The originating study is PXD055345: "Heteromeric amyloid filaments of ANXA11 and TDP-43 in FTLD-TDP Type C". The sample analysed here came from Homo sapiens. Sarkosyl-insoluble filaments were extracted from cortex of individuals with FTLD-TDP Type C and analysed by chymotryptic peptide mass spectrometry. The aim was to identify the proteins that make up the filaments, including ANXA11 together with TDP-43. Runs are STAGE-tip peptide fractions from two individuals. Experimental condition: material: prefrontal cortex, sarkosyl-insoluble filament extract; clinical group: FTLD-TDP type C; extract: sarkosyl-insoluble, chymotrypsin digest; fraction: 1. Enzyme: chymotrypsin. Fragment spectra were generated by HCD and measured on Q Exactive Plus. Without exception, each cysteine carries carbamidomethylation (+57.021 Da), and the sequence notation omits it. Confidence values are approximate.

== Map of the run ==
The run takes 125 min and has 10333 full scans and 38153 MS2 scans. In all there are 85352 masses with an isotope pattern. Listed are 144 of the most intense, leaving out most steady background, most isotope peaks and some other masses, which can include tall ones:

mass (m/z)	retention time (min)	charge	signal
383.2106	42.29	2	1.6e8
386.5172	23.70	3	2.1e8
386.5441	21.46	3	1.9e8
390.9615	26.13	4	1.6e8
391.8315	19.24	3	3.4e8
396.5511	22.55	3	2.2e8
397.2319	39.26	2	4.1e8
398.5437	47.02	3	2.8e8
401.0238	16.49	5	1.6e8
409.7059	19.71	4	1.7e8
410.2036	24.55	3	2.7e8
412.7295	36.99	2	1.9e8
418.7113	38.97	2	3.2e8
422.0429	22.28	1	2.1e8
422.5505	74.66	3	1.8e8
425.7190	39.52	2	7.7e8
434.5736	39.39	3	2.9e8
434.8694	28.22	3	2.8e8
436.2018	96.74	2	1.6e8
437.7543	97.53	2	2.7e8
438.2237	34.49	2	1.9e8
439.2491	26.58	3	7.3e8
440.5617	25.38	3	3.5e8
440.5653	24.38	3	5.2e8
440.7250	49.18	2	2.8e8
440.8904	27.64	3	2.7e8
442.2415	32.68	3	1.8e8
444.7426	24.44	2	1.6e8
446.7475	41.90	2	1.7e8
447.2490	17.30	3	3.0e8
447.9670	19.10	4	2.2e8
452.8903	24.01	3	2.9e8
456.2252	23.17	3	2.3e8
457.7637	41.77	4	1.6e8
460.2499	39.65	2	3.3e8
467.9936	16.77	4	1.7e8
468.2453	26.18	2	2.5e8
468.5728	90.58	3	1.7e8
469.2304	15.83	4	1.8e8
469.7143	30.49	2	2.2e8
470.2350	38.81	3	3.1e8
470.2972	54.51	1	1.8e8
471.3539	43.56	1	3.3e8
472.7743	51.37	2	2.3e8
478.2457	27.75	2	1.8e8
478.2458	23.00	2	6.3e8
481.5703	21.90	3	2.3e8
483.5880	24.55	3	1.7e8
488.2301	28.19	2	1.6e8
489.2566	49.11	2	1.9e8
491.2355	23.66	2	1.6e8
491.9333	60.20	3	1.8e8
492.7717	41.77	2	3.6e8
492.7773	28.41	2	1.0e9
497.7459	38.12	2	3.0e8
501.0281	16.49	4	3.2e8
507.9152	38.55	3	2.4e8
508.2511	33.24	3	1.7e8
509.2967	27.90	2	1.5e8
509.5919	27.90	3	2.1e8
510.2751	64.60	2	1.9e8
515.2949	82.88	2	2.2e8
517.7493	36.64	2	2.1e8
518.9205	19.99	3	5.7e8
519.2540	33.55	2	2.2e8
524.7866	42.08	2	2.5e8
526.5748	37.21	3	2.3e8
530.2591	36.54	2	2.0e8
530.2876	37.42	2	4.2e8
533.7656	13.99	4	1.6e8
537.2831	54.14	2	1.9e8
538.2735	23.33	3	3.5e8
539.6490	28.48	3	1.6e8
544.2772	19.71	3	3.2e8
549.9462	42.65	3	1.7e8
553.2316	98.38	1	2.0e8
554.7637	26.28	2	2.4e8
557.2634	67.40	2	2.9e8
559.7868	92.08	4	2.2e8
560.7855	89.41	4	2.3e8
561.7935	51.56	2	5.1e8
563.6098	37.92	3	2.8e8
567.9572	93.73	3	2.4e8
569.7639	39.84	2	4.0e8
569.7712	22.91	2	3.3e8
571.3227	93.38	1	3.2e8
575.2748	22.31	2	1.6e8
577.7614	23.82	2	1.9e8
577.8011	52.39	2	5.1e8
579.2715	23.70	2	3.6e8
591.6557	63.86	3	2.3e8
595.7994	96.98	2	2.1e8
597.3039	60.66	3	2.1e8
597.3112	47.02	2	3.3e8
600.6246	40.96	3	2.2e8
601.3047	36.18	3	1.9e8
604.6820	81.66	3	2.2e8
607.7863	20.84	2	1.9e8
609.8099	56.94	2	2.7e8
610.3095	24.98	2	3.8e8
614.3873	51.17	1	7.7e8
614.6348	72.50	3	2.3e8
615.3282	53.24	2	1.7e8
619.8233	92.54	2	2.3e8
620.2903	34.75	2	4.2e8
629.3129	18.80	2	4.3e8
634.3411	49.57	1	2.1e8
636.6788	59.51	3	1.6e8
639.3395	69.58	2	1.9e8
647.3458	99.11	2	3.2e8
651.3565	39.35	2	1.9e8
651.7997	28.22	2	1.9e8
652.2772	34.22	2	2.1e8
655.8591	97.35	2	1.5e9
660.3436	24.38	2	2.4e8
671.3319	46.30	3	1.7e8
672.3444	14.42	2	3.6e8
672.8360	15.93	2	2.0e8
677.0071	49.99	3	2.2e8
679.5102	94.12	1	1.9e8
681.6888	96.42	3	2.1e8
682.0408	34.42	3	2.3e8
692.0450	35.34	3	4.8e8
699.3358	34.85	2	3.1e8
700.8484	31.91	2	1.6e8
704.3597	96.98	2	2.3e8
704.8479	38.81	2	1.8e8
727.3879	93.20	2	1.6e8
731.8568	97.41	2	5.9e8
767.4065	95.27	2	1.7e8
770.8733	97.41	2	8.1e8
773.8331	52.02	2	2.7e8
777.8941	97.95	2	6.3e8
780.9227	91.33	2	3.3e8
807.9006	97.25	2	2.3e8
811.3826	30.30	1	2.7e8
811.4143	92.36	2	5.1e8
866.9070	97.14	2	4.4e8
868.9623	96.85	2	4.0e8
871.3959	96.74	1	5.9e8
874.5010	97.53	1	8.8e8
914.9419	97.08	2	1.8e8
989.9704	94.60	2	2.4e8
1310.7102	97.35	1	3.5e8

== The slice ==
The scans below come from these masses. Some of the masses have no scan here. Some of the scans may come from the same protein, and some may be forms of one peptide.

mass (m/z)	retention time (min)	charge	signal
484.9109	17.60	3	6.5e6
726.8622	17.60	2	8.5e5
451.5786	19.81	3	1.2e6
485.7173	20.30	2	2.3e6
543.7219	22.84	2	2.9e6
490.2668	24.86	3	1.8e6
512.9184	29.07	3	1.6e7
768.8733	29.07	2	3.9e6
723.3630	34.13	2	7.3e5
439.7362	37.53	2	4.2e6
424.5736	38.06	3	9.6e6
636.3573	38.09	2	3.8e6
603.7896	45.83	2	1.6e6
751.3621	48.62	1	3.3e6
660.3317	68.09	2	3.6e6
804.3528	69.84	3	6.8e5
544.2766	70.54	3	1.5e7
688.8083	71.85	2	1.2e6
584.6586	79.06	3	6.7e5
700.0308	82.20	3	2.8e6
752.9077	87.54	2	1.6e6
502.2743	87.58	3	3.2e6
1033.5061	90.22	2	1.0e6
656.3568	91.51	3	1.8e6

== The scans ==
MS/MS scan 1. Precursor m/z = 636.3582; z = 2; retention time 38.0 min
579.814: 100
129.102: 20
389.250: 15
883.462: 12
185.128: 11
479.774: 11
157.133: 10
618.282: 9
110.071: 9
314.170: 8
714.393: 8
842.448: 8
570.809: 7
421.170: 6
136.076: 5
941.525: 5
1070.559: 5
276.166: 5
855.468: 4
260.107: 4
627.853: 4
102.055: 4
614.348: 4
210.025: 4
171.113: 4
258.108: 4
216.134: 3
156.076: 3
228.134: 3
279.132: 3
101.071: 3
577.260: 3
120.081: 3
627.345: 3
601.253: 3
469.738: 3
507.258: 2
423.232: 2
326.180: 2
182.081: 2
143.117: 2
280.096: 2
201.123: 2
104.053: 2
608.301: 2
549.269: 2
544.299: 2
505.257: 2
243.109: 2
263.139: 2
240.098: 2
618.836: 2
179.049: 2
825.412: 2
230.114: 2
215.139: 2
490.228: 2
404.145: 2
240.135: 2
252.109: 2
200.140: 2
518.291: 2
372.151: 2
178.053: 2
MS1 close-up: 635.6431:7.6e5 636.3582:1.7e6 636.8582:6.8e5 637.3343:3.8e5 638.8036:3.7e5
Suggested sequence: ALEVQGRETRL
Assignment confidence: 0.98
Source protein: ATP synthase F(1) complex subunit beta, mitochondrial (ATP5F1B, P06576)
Fragment ions:
- y3 +TRL, 389.250
- y4 +E, 518.291
- y8++, 479.774
- y9++ +E, 544.299
- b2 +AL, 185.128
- b3 +E, 314.170
- b8, 883.462
- b10++ +TR, 570.809
- y6-NH3, 714.393
- y7-NH3, 842.448
- y9-NH3, 1070.559
- a2, 157.133
- a8, 855.468
- parent-H2O++, 627.345
- imm Q, 101.071
- imm E, 102.055

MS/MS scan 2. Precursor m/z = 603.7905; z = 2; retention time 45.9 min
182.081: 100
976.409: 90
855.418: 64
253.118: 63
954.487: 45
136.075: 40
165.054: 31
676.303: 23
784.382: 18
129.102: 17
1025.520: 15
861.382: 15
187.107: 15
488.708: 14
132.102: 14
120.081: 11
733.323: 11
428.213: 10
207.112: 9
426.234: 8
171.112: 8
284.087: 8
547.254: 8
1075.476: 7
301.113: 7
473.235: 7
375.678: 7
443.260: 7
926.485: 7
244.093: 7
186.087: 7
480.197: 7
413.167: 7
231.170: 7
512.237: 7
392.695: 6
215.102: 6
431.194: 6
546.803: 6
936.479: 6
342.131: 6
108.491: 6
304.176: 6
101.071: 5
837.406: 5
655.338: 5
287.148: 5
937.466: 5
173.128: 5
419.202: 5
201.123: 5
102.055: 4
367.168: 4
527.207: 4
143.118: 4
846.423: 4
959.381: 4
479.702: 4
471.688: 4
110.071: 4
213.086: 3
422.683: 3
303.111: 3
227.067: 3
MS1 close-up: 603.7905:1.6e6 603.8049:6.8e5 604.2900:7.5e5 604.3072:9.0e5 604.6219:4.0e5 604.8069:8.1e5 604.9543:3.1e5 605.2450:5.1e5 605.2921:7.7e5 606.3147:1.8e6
Suggested sequence: FRDQEGQDVL
Assignment confidence: 0.99
Source protein: ATP synthase F(1) complex subunit beta, mitochondrial (ATP5F1B, P06576)
Fragment ions:
- y1 +L, 132.102
- y2 +V, 231.170
- b2 +FR, 304.176
- b3 +D, 419.202
- b5 +QE, 676.303
- b6 +G, 733.323
- b6++, 367.168
- b7 +Q, 861.382
- b7++, 431.194
- b8 +D, 976.409
- b8++, 488.708
- b9 +V, 1075.476
- b2-NH3, 287.148
- b7-NH3++, 422.683
- b8-NH3, 959.381
- b8-H2O++, 479.702
- b8-NH3++, 480.197
- int. GQD, 301.113
- imm Q, 101.071
- imm E, 102.055
- imm F, 120.081

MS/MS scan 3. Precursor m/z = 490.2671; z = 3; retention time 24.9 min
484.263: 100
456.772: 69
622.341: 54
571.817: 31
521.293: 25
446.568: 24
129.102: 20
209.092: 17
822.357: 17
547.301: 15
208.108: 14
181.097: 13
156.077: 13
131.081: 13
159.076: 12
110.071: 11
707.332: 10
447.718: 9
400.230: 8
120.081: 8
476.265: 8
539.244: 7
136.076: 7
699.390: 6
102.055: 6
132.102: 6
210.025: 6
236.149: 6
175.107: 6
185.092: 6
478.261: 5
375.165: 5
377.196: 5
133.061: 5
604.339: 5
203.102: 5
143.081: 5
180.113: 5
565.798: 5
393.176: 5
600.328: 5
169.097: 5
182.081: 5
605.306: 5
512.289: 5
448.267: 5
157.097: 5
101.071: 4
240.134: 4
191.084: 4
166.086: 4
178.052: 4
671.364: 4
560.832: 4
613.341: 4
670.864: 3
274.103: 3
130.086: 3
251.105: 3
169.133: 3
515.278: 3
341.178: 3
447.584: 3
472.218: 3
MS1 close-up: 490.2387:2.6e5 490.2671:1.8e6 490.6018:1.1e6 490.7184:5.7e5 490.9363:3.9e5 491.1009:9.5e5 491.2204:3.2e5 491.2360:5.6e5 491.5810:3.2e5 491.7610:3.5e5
Suggested sequence: QPTTEPVSQRRGL
Assignment confidence: 0.99
Source protein: CKLF-like MARVEL transmembrane domain-containing protein 4 (CMTM4, Q8IZR5)
Fragment ions:
- y1 +L, 132.102
- y8++, 456.772
- y9++ +E, 521.293
- y10++ +T, 571.817
- y11++ +T, 622.341
- y12++ +P, 670.864
- y12+++, 447.584
- y6-NH3, 699.390
- y9-H2O++, 512.289
- y11-H2O++, 613.341
- b2-H2O, 208.108
- b2-NH3, 209.092
- b5-H2O, 539.244
- a1, 101.071
- parent-H2O+++, 484.263
- int. TT-CO, 175.107
- int. TT-H2O, 185.092
- int. TT, 203.102
- imm E, 102.055
- y12++ iso1, 671.364

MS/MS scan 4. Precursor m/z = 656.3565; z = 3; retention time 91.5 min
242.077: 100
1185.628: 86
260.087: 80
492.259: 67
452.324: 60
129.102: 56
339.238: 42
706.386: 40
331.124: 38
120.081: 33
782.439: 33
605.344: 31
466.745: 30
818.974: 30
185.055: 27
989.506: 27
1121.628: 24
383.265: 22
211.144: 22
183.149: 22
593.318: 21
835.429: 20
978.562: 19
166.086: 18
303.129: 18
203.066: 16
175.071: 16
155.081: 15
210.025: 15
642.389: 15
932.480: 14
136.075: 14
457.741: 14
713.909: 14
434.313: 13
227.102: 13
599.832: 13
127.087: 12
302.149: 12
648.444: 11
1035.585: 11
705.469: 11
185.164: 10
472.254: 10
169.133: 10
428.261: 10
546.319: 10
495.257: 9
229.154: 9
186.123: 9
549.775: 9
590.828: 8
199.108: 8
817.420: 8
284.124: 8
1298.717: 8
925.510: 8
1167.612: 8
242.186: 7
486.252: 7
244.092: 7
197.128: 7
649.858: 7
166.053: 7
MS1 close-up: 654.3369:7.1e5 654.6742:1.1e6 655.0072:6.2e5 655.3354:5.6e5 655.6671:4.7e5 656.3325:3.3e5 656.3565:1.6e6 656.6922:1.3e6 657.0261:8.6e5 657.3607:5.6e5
Suggested sequence: DSGAPIKIPVGPETLGRIM[Oxidation]
Assignment confidence: 0.99
Source protein: ATP synthase F(1) complex subunit beta, mitochondrial (ATP5F1B, P06576)
Fragment ions:
- y1 +M[Oxidation], 166.053
- y4 +GRI, 492.259
- y5 +L, 605.344
- y6 +T, 706.386
- y7 +E, 835.429
- y8 +P, 932.480
- y8++, 466.745
- y9 +G, 989.506
- y9++, 495.257
- y11 +PV, 1185.628
- y11++, 593.318
- y12 +I, 1298.717
- y12++, 649.858
- y13++ +K, 713.909
- y15++ +PI, 818.974
- b2 +DS, 203.066
- b3 +G, 260.087
- b4 +A, 331.124
- b8, 782.439
- b10 +PV, 978.562
- b11 +G, 1035.585
- y4-CH4SO, 428.261
- y6-CH4SO, 642.389
- y7-H2O, 817.420
- y8-H2O++, 457.741
- y9-CH4SO, 925.510
- y9-H2O++, 486.252
- y11-CH4SO, 1121.628
- y11-H2O, 1167.612
- b2-H2O, 185.055
- b3-H2O, 242.077
- a2, 175.071
- a4, 303.129
- int. GP-CO, 127.087
- int. GP, 155.081
- int. PV-CO, 169.133
- int. PI-CO, 183.149
- int. PV, 197.128
- int. PE-CO, 199.108
- int. PI, 211.144
- int. PE, 227.102
- int. IK, 242.186
- int. GPE, 284.124
- int. PIK, 339.238
- int. PIKI, 452.324
- int. PIKIPV, 648.444

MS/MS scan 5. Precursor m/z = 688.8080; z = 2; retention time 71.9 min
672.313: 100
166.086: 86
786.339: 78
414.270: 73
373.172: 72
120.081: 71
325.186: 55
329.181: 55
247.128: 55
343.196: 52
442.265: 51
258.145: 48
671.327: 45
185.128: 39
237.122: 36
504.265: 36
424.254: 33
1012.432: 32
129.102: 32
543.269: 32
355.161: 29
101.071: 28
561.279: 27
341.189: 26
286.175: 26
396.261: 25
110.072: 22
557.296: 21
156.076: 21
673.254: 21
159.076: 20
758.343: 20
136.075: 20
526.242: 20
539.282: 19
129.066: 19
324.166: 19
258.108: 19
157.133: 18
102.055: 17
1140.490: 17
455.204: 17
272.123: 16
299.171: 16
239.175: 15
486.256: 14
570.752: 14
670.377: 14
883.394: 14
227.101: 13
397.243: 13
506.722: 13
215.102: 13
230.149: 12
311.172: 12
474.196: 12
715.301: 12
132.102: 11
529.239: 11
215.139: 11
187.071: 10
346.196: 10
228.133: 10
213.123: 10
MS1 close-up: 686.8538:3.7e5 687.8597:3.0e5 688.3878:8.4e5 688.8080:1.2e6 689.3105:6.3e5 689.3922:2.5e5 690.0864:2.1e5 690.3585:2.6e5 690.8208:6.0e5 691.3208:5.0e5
Suggested sequence: AGEYDHLPEQAF
Assignment confidence: 0.99
Source protein: ATP synthase F(1) complex subunit beta, mitochondrial (ATP5F1B, P06576)
Fragment ions:
- y1 +F, 166.086
- y2 +A, 237.122
- b2 +AG, 129.066
- b3 +E, 258.108
- b6 +YDH, 673.254
- b7 +L, 786.339
- b8 +P, 883.394
- b9 +E, 1012.432
- b9++, 506.722
- b10 +Q, 1140.490
- b10++, 570.752
- a2, 101.071
- a7, 758.343
- int. PEQ, 355.161
- int. YDHL, 529.239
- imm E, 102.055
- imm H, 110.072
- imm F, 120.081
- imm Y, 136.075

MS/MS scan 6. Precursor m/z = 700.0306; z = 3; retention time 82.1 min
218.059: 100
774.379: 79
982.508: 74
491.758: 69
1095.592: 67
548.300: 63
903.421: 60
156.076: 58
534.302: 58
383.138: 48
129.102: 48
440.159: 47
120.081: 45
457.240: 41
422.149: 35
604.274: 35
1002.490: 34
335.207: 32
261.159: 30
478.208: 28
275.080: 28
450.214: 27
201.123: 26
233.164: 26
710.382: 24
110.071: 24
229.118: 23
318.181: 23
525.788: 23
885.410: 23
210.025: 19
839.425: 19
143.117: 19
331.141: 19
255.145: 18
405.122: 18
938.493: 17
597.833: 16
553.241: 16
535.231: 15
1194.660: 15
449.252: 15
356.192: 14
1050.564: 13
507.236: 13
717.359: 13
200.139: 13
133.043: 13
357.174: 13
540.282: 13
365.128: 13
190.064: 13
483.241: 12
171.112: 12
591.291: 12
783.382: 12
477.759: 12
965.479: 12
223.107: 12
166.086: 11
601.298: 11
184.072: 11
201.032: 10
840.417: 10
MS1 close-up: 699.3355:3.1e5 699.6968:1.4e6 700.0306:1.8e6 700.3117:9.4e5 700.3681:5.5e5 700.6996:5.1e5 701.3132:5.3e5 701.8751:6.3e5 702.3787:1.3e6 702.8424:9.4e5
Suggested sequence: no reliable match

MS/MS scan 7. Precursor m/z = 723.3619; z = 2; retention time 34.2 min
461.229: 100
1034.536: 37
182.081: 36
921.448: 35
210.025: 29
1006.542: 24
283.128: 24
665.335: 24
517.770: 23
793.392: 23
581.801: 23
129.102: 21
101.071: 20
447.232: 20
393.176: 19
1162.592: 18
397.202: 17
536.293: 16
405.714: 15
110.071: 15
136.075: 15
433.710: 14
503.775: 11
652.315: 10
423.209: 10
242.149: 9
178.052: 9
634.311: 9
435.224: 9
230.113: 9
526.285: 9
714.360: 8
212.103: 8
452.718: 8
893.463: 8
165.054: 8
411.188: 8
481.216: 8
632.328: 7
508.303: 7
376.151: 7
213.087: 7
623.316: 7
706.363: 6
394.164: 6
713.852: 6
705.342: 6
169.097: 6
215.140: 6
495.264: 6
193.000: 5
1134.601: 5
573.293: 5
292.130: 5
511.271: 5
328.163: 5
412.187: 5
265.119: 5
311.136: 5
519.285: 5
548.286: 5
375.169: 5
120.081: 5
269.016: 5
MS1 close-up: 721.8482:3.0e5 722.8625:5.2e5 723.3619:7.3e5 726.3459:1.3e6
Suggested sequence: REHIEQQIQTY at M+1
Assignment confidence: 0.99
Source protein: Exocyst complex component 7 (EXOC7, Q9UPT5)
Fragment ions:
- y1 +Y, 182.081
- y2 +T, 283.128
- y3 +Q, 411.188
- b3 +REH, 423.209
- b4 +I, 536.293
- b5 +E, 665.335
- b6 +Q, 793.392
- b6++, 397.202
- b7 +Q, 921.448
- b7++, 461.229
- b8 +I, 1034.536
- b8++, 517.770
- b9 +Q, 1162.592
- b9++, 581.801
- b10++ +T, 632.328
- y2-H2O, 265.119
- y3-H2O, 393.176
- y3-NH3, 394.164
- b7-NH3++, 452.718
- b9-NH3++, 573.293
- b10-H2O++, 623.316
- a7, 893.463
- a8, 1006.542
- a9, 1134.601
- parent-H2O++, 713.852
- int. QT-H2O, 212.103
- int. QT, 230.113
- int. QI, 242.149
- imm Q, 101.071
- imm H, 110.071
- imm Y, 136.075
- parent-H2O++ iso1, 714.360

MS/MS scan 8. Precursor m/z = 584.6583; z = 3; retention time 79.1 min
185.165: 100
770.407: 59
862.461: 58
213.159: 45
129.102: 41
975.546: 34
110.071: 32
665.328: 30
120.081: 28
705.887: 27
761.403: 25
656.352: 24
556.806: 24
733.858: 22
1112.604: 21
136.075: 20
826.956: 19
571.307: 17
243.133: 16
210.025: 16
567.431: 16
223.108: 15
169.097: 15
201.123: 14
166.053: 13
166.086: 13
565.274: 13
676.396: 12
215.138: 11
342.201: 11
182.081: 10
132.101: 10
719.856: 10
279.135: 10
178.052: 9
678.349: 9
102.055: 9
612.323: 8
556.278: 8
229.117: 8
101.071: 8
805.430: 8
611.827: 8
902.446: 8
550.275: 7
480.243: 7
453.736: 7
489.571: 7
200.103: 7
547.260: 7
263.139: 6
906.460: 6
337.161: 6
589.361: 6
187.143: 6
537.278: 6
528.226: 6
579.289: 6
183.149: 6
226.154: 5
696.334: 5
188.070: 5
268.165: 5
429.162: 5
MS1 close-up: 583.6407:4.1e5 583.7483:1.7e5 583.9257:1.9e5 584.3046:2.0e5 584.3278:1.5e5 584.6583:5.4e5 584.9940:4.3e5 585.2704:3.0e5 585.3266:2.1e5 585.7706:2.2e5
Suggested sequence: VLEVAQHLGESTVRTI
Assignment confidence: 0.99
Source protein: ATP synthase F(1) complex subunit beta, mitochondrial (ATP5F1B, P06576)
Fragment ions:
- y1 +I, 132.101
- y5, 589.361
- y6 +S, 676.396
- y8 +GE, 862.461
- y9 +L, 975.546
- y10 +H, 1112.604
- y10++, 556.806
- y12++ +AQ, 656.352
- y13++ +V, 705.887
- y14++ +E, 770.407
- y15++ +L, 826.956
- b2 +VL, 213.159
- b3 +E, 342.201
- y2-H2O, 215.138
- y11-H2O++, 611.827
- y11-NH3++, 612.323
- y14-H2O++, 761.403
- a2, 185.165
- int. AQ, 200.103
- int. TV, 201.123
- int. EV, 229.117
- int. LE, 243.133
- int. AQH, 337.161
- imm Q, 101.071
- imm E, 102.055
- imm H, 110.071

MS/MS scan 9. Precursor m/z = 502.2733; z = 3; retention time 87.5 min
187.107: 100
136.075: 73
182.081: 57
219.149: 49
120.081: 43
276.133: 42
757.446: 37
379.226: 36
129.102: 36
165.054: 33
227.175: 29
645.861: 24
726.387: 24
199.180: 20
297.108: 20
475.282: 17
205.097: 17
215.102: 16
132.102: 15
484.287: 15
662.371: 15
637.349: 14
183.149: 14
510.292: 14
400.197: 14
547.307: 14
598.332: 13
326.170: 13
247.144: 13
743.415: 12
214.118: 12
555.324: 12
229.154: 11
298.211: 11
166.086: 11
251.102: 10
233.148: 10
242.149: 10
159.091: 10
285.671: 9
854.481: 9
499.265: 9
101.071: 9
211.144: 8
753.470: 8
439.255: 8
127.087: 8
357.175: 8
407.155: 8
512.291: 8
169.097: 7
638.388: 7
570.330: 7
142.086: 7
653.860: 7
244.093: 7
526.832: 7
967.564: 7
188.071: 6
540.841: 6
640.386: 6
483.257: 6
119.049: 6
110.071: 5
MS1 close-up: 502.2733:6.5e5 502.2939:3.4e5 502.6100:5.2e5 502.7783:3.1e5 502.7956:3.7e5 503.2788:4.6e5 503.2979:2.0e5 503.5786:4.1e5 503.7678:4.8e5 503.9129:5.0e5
Suggested sequence: DVARGVQKILQDY
Assignment confidence: 0.99
Source protein: ATP synthase F(1) complex subunit beta, mitochondrial (ATP5F1B, P06576)
Fragment ions:
- y1 +Y, 182.081
- y2 +D, 297.108
- y11++, 645.861
- b2 +DV, 215.102
- b5 +ARG, 499.265
- b6 +V, 598.332
- b7 +Q, 726.387
- b8 +K, 854.481
- b9 +I, 967.564
- b9++, 484.287
- b12++ +LQD, 662.371
- y3-H2O, 407.155
- y11-NH3++, 637.349
- b9-H2O++, 475.282
- b12-NH3++, 653.860
- a2, 187.107
- int. LQD, 357.175
- imm Q, 101.071
- imm Y, 136.075

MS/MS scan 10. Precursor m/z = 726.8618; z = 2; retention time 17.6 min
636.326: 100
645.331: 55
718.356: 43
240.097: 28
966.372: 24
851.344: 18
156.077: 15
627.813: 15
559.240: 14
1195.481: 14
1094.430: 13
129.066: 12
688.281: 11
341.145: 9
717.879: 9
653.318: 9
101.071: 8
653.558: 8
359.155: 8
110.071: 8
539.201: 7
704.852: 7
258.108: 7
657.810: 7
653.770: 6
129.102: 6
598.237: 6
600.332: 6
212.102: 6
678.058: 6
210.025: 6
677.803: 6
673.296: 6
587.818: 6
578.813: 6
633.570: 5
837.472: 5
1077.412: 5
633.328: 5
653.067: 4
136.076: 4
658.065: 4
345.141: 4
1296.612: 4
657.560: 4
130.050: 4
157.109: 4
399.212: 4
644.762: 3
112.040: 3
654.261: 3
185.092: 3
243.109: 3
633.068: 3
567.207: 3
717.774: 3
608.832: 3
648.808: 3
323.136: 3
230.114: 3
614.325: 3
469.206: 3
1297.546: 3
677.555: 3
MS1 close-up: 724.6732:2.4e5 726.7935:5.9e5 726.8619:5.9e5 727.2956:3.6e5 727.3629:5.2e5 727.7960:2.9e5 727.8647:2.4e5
Suggested sequence: RVSVRQQSTNDY
Assignment confidence: 0.85
Source protein: CKLF-like MARVEL transmembrane domain-containing protein 4 (CMTM4, Q8IZR5)
Fragment ions:
- y11, 1296.612
- y11++, 648.808
- b10++, 578.813
- b11++ +D, 636.326
- b7-NH3, 837.472
- b11-NH3++, 627.813
- parent-NH3++, 718.356
- imm Q, 101.071
- imm Y, 136.076

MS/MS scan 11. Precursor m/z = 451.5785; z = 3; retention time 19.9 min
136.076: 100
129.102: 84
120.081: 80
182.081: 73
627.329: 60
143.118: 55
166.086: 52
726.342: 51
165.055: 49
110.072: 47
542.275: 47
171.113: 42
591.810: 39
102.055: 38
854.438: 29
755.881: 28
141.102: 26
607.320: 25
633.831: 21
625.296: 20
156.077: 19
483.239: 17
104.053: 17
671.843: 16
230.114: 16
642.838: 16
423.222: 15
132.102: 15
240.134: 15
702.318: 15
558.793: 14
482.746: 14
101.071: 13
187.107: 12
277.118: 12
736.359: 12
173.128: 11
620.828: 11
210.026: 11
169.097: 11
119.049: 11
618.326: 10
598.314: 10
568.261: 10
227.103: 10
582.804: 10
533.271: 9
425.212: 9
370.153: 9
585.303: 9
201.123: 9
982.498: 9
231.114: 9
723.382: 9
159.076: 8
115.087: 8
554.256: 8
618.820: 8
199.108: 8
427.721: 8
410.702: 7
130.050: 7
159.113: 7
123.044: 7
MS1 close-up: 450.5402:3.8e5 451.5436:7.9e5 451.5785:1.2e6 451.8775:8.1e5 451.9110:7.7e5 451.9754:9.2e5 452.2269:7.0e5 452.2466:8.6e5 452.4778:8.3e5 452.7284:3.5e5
Suggested sequence: VAVTQKTAERSY
Assignment confidence: 0.99
Source protein: Exocyst complex component 7 (EXOC7, Q9UPT5)
Fragment ions:
- y1 +Y, 182.081
- y3 +RS, 425.212
- y4 +E, 554.256
- y5 +A, 625.296
- y6 +T, 726.342
- y7 +K, 854.438
- y7++, 427.721
- y8 +Q, 982.498
- y9++ +T, 542.275
- y10++ +V, 591.810
- y11++ +A, 627.329
- b2 +VA, 171.113
- y8-H2O++, 482.746
- y8-NH3++, 483.239
- y9-H2O++, 533.271
- y10-H2O++, 582.804
- y11-H2O++, 618.326
- y11-NH3++, 618.820
- a2, 143.118
- int. VT-CO, 173.128
- int. VT, 201.123
- int. TQ, 230.114
- imm Q, 101.071
- imm E, 102.055
- imm Y, 136.076

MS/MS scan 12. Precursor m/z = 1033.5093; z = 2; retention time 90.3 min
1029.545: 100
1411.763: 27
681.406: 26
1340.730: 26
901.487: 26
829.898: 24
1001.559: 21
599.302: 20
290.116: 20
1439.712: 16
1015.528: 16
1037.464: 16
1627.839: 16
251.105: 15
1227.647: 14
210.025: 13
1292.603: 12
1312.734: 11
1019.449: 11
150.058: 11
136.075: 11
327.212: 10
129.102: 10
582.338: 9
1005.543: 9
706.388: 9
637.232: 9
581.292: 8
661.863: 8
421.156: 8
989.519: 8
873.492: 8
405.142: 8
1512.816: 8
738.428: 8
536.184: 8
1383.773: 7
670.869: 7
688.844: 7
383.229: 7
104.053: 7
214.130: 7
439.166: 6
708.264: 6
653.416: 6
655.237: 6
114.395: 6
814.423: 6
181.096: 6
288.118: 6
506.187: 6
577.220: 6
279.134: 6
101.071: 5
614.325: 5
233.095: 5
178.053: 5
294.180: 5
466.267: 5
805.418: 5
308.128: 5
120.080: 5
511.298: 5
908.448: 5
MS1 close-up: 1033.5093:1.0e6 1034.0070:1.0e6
Suggested sequence: GRIPSAVGYQPTLATDMGTM
Assignment confidence: 0.99
Source protein: ATP synthase F(1) complex subunit beta, mitochondrial (ATP5F1B, P06576)
Fragment ions:
- y1 +M, 150.058
- y2 +T, 251.105
- y3 +G, 308.128
- y4 +M, 439.166
- y6 +TD, 655.237
- y10, 1037.464
- b2 +GR, 214.130
- b3 +I, 327.212
- b5 +PS, 511.298
- b6 +A, 582.338
- b7 +V, 681.406
- b8 +G, 738.428
- b9 +Y, 901.487
- b10 +Q, 1029.545
- b12 +PT, 1227.647
- b12++, 614.325
- b13 +L, 1340.730
- b13++, 670.869
- b14 +A, 1411.763
- b14++, 706.388
- b15 +T, 1512.816
- b16 +D, 1627.839
- b16++, 814.423
- b18++ +MG, 908.448
- y2-H2O, 233.095
- y3-H2O, 290.116
- y4-H2O, 421.156
- y5-H2O, 536.184
- y6-H2O, 637.232
- y7-H2O, 708.264
- y10-H2O, 1019.449
- b13-H2O++, 661.863
- b16-H2O++, 805.418
- a9, 873.492
- a13, 1312.734
- a14, 1383.773
- int. ATD, 288.118
- int. PTLA, 383.229
- int. TDMG, 405.142
- int. PTLATD, 599.302
- imm Q, 101.071
- imm M, 104.053
- imm Y, 136.075

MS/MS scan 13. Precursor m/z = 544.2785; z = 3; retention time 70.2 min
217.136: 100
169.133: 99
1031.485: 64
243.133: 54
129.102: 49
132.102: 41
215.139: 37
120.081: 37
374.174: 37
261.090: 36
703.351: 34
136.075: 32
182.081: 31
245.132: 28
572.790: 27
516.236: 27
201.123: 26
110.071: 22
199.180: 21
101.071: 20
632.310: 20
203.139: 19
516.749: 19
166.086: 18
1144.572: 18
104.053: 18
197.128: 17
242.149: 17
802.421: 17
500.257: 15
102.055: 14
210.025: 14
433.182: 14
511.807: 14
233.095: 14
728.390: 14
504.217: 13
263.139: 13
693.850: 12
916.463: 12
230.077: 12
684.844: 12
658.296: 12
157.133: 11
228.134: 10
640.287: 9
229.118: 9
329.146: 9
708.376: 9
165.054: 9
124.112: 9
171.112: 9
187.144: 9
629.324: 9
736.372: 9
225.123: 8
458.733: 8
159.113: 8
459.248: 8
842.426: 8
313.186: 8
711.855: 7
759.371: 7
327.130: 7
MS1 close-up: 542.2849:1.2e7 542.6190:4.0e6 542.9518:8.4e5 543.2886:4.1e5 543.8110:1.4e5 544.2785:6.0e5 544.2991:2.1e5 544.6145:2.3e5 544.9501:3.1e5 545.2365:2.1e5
Suggested sequence: IMELIN[Deamidated]NVAKAHGGY
Assignment confidence: 0.98
Source protein: ATP synthase F(1) complex subunit beta, mitochondrial (ATP5F1B, P06576)
Fragment ions:
- y1 +Y, 182.081
- y4 +HGG, 433.182
- y5 +A, 504.217
- y6 +K, 632.310
- y7 +A, 703.351
- y8 +V, 802.421
- y9 +N, 916.463
- y9++, 458.733
- y10 +N[Deamidated], 1031.485
- y11 +I, 1144.572
- y11++, 572.790
- y12++ +L, 629.324
- y13++ +E, 693.850
- y14++ +M, 759.371
- b2 +IM, 245.132
- b3 +E, 374.174
- y13-H2O++, 684.844
- a2, 217.136
- int. N[Deamidated]NV, 329.146
- imm E, 102.055
- imm M, 104.053
- imm H, 110.071
- imm Y, 136.075

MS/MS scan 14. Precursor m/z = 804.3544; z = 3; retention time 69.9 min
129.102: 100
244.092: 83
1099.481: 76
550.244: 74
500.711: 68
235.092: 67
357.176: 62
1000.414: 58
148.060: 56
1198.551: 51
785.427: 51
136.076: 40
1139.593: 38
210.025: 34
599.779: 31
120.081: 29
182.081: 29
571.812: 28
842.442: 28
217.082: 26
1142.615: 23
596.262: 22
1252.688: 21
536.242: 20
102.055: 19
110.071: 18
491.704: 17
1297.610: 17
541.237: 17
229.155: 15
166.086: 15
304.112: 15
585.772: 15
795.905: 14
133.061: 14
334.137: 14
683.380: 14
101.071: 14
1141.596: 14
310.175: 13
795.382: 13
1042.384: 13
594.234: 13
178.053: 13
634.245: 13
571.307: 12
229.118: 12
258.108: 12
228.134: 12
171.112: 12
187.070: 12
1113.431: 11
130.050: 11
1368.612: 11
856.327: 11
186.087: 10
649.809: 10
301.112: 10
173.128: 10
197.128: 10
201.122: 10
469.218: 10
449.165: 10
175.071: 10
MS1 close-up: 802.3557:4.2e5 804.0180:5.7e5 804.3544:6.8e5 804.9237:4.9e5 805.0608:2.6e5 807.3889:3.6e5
Suggested sequence: unassigned

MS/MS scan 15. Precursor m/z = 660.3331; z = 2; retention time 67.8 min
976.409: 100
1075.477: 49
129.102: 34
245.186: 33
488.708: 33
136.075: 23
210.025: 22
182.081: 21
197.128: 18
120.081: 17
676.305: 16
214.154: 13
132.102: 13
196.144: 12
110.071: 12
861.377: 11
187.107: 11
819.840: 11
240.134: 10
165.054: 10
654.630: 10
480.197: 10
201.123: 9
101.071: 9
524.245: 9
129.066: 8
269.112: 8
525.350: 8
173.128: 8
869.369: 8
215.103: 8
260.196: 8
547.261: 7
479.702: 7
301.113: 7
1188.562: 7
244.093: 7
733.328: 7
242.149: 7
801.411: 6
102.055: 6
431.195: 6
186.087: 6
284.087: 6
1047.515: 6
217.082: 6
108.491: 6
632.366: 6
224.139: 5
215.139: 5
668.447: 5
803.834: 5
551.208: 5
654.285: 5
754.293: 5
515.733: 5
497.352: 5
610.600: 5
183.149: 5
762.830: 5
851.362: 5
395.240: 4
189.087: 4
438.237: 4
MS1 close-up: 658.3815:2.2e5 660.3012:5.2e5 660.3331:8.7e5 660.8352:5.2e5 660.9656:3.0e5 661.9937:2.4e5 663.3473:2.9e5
Relative to scan 2, the neutral mass is about 113.09 Da heavier. Shared peaks include that scan's b5, b6, b7, b7++, b8, b8++, b9 and y1.
Suggested sequence: FRDQEGQDVLL
Assignment confidence: 0.99
Source protein: ATP synthase F(1) complex subunit beta, mitochondrial (ATP5F1B, P06576)
Fragment ions:
- y1 +L, 132.102
- y2 +L, 245.186
- b4, 547.261
- b5 +E, 676.305
- b6 +G, 733.328
- b7 +Q, 861.377
- b7++, 431.195
- b8 +D, 976.409
- b8++, 488.708
- b9 +V, 1075.477
- b10 +L, 1188.562
- b8-H2O++, 479.702
- b8-NH3++, 480.197
- int. GQ, 186.087
- int. DV-CO, 187.107
- int. DV, 215.103
- int. DQ, 244.093
- int. GQD, 301.113
- imm Q, 101.071
- imm E, 102.055
- imm F, 120.081

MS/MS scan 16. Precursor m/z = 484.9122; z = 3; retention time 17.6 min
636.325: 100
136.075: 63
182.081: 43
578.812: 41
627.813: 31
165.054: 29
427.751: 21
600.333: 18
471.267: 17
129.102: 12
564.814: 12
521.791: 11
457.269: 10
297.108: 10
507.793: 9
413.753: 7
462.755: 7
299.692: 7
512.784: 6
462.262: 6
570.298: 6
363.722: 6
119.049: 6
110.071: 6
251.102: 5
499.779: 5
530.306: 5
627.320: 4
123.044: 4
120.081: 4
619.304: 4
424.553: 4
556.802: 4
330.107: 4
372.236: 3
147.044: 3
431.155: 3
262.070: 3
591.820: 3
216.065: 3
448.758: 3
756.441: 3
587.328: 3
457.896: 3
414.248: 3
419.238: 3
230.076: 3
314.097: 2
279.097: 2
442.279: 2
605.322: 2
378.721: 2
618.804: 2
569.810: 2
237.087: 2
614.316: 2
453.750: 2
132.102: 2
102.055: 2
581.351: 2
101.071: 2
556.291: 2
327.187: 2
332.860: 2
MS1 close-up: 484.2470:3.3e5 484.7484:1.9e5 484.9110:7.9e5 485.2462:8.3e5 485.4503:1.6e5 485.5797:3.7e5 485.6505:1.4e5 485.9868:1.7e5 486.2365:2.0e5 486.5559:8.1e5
Suggested sequence: RVSVRQQSTNDY
Assignment confidence: 0.99
Source protein: CKLF-like MARVEL transmembrane domain-containing protein 4 (CMTM4, Q8IZR5)
Fragment ions:
- y1 +Y, 182.081
- y2 +D, 297.108
- b4, 442.279
- b5++ +R, 299.692
- b6++ +Q, 363.722
- b7++ +Q, 427.751
- b8++ +S, 471.267
- b9++ +T, 521.791
- b10++ +N, 578.812
- b11++ +D, 636.325
- y2-H2O, 279.097
- b2-NH3++, 120.081
- b5-NH3, 581.351
- b7-NH3++, 419.238
- b8-H2O++, 462.262
- b8-NH3++, 462.755
- b9-H2O++, 512.784
- b10-H2O++, 569.810
- b10-NH3++, 570.298
- b11-H2O++, 627.320
- b11-NH3++, 627.813
- int. ND, 230.076
- imm Q, 101.071
- imm Y, 136.075

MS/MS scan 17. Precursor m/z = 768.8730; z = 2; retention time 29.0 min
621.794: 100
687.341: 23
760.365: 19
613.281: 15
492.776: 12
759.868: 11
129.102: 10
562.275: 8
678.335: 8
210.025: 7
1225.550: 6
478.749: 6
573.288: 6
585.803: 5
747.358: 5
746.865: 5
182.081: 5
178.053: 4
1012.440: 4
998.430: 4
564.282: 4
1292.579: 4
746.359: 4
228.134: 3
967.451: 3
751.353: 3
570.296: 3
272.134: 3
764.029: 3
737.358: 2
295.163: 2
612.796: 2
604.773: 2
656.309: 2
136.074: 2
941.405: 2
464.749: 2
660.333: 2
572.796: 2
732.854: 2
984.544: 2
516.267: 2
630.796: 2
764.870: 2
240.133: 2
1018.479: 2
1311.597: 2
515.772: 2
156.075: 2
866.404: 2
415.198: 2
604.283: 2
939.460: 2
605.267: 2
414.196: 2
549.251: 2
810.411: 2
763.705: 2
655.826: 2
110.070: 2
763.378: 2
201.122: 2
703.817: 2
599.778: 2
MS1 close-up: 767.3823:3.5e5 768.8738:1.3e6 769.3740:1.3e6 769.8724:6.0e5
Suggested sequence: AGVGERTREGNDLY
Assignment confidence: 0.99
Source protein: ATP synthase F(1) complex subunit beta, mitochondrial (ATP5F1B, P06576)
Fragment ions:
- y1 +Y, 182.081
- y2 +L, 295.163
- y7, 866.404
- y8 +T, 967.451
- y9++ +R, 562.275
- b3 +AGV, 228.134
- b5 +GE, 414.196
- b6 +R, 570.296
- b9++ +TRE, 478.749
- b11++ +GN, 564.282
- b12++ +D, 621.794
- b13++ +L, 678.335
- y11-NH3, 1292.579
- b8-NH3, 810.411
- b9-NH3, 939.460
- b12-NH3, 1225.550
- b12-H2O++, 612.796
- b12-NH3++, 613.281
- parent-H2O++, 759.868
- parent-NH3++, 760.365
- imm Y, 136.074

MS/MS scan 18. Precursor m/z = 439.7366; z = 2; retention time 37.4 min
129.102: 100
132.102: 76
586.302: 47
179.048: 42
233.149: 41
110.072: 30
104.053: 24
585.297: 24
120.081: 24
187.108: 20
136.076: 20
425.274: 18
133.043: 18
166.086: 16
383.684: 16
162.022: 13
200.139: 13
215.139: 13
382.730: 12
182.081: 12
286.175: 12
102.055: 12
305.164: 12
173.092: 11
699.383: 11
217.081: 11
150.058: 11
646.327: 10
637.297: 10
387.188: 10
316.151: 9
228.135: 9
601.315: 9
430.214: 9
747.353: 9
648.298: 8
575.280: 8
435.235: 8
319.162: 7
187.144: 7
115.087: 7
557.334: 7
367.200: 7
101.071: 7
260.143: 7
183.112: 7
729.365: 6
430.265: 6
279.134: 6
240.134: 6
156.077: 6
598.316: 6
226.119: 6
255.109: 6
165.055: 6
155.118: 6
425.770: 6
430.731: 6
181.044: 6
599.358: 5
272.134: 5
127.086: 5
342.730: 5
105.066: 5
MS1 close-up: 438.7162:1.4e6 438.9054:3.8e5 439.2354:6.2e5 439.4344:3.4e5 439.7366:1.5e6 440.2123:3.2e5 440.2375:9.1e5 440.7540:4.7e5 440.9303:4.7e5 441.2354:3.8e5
Suggested sequence: none found

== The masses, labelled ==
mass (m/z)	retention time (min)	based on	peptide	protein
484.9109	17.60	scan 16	RVSVRQQSTNDY	CMTM4
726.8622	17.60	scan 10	RVSVRQQSTNDY	CMTM4
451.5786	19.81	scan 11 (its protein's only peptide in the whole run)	VAVTQKTAERSY	EXOC7 (rests on one peptide)
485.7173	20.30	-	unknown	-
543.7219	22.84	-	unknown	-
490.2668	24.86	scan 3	QPTTEPVSQRRGL	CMTM4
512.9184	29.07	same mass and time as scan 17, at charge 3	AGVGERTREGNDLY	ATP5F1B
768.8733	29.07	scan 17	AGVGERTREGNDLY	ATP5F1B
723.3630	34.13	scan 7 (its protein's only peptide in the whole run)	REHIEQQIQTY at M+1	EXOC7 (rests on one peptide)
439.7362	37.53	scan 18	unknown	-
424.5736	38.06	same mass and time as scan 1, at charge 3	ALEVQGRETRL	ATP5F1B
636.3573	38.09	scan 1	ALEVQGRETRL	ATP5F1B
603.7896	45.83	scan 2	FRDQEGQDVL	ATP5F1B
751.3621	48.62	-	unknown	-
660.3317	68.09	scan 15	FRDQEGQDVLL	ATP5F1B
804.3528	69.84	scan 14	unknown	-
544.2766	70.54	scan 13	IMELIN[Deamidated]NVAKAHGGY	ATP5F1B
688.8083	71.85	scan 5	AGEYDHLPEQAF	ATP5F1B
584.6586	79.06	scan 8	VLEVAQHLGESTVRTI	ATP5F1B
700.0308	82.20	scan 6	unknown	-
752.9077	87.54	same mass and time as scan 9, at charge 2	DVARGVQKILQDY	ATP5F1B
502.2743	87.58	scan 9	DVARGVQKILQDY	ATP5F1B
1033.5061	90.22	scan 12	GRIPSAVGYQPTLATDMGTM	ATP5F1B
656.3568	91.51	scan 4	DSGAPIKIPVGPETLGRIM[Oxidation]	ATP5F1B

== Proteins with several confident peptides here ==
- Scans 1, 2, 4, 5, 8, 9, 12, 13, 15 and 17: 10 peptides of ATP synthase F(1) complex subunit beta, mitochondrial (ATP5F1B, P06576). These scans cover residues 85-111, 127-145, 216-230, 234-247, 293-303, 323-342, 419-431 and 496-507 of its 529 residues.
- Scans 3, 10 and 16: 2 peptides of CKLF-like MARVEL transmembrane domain-containing protein 4 (CMTM4, Q8IZR5). These scans cover residues 28-40 and 176-187 of its 234 residues.
- Scans 7 and 11: 2 peptides of Exocyst complex component 7 (EXOC7, Q9UPT5). These scans cover residues 597-619 of its 735 residues.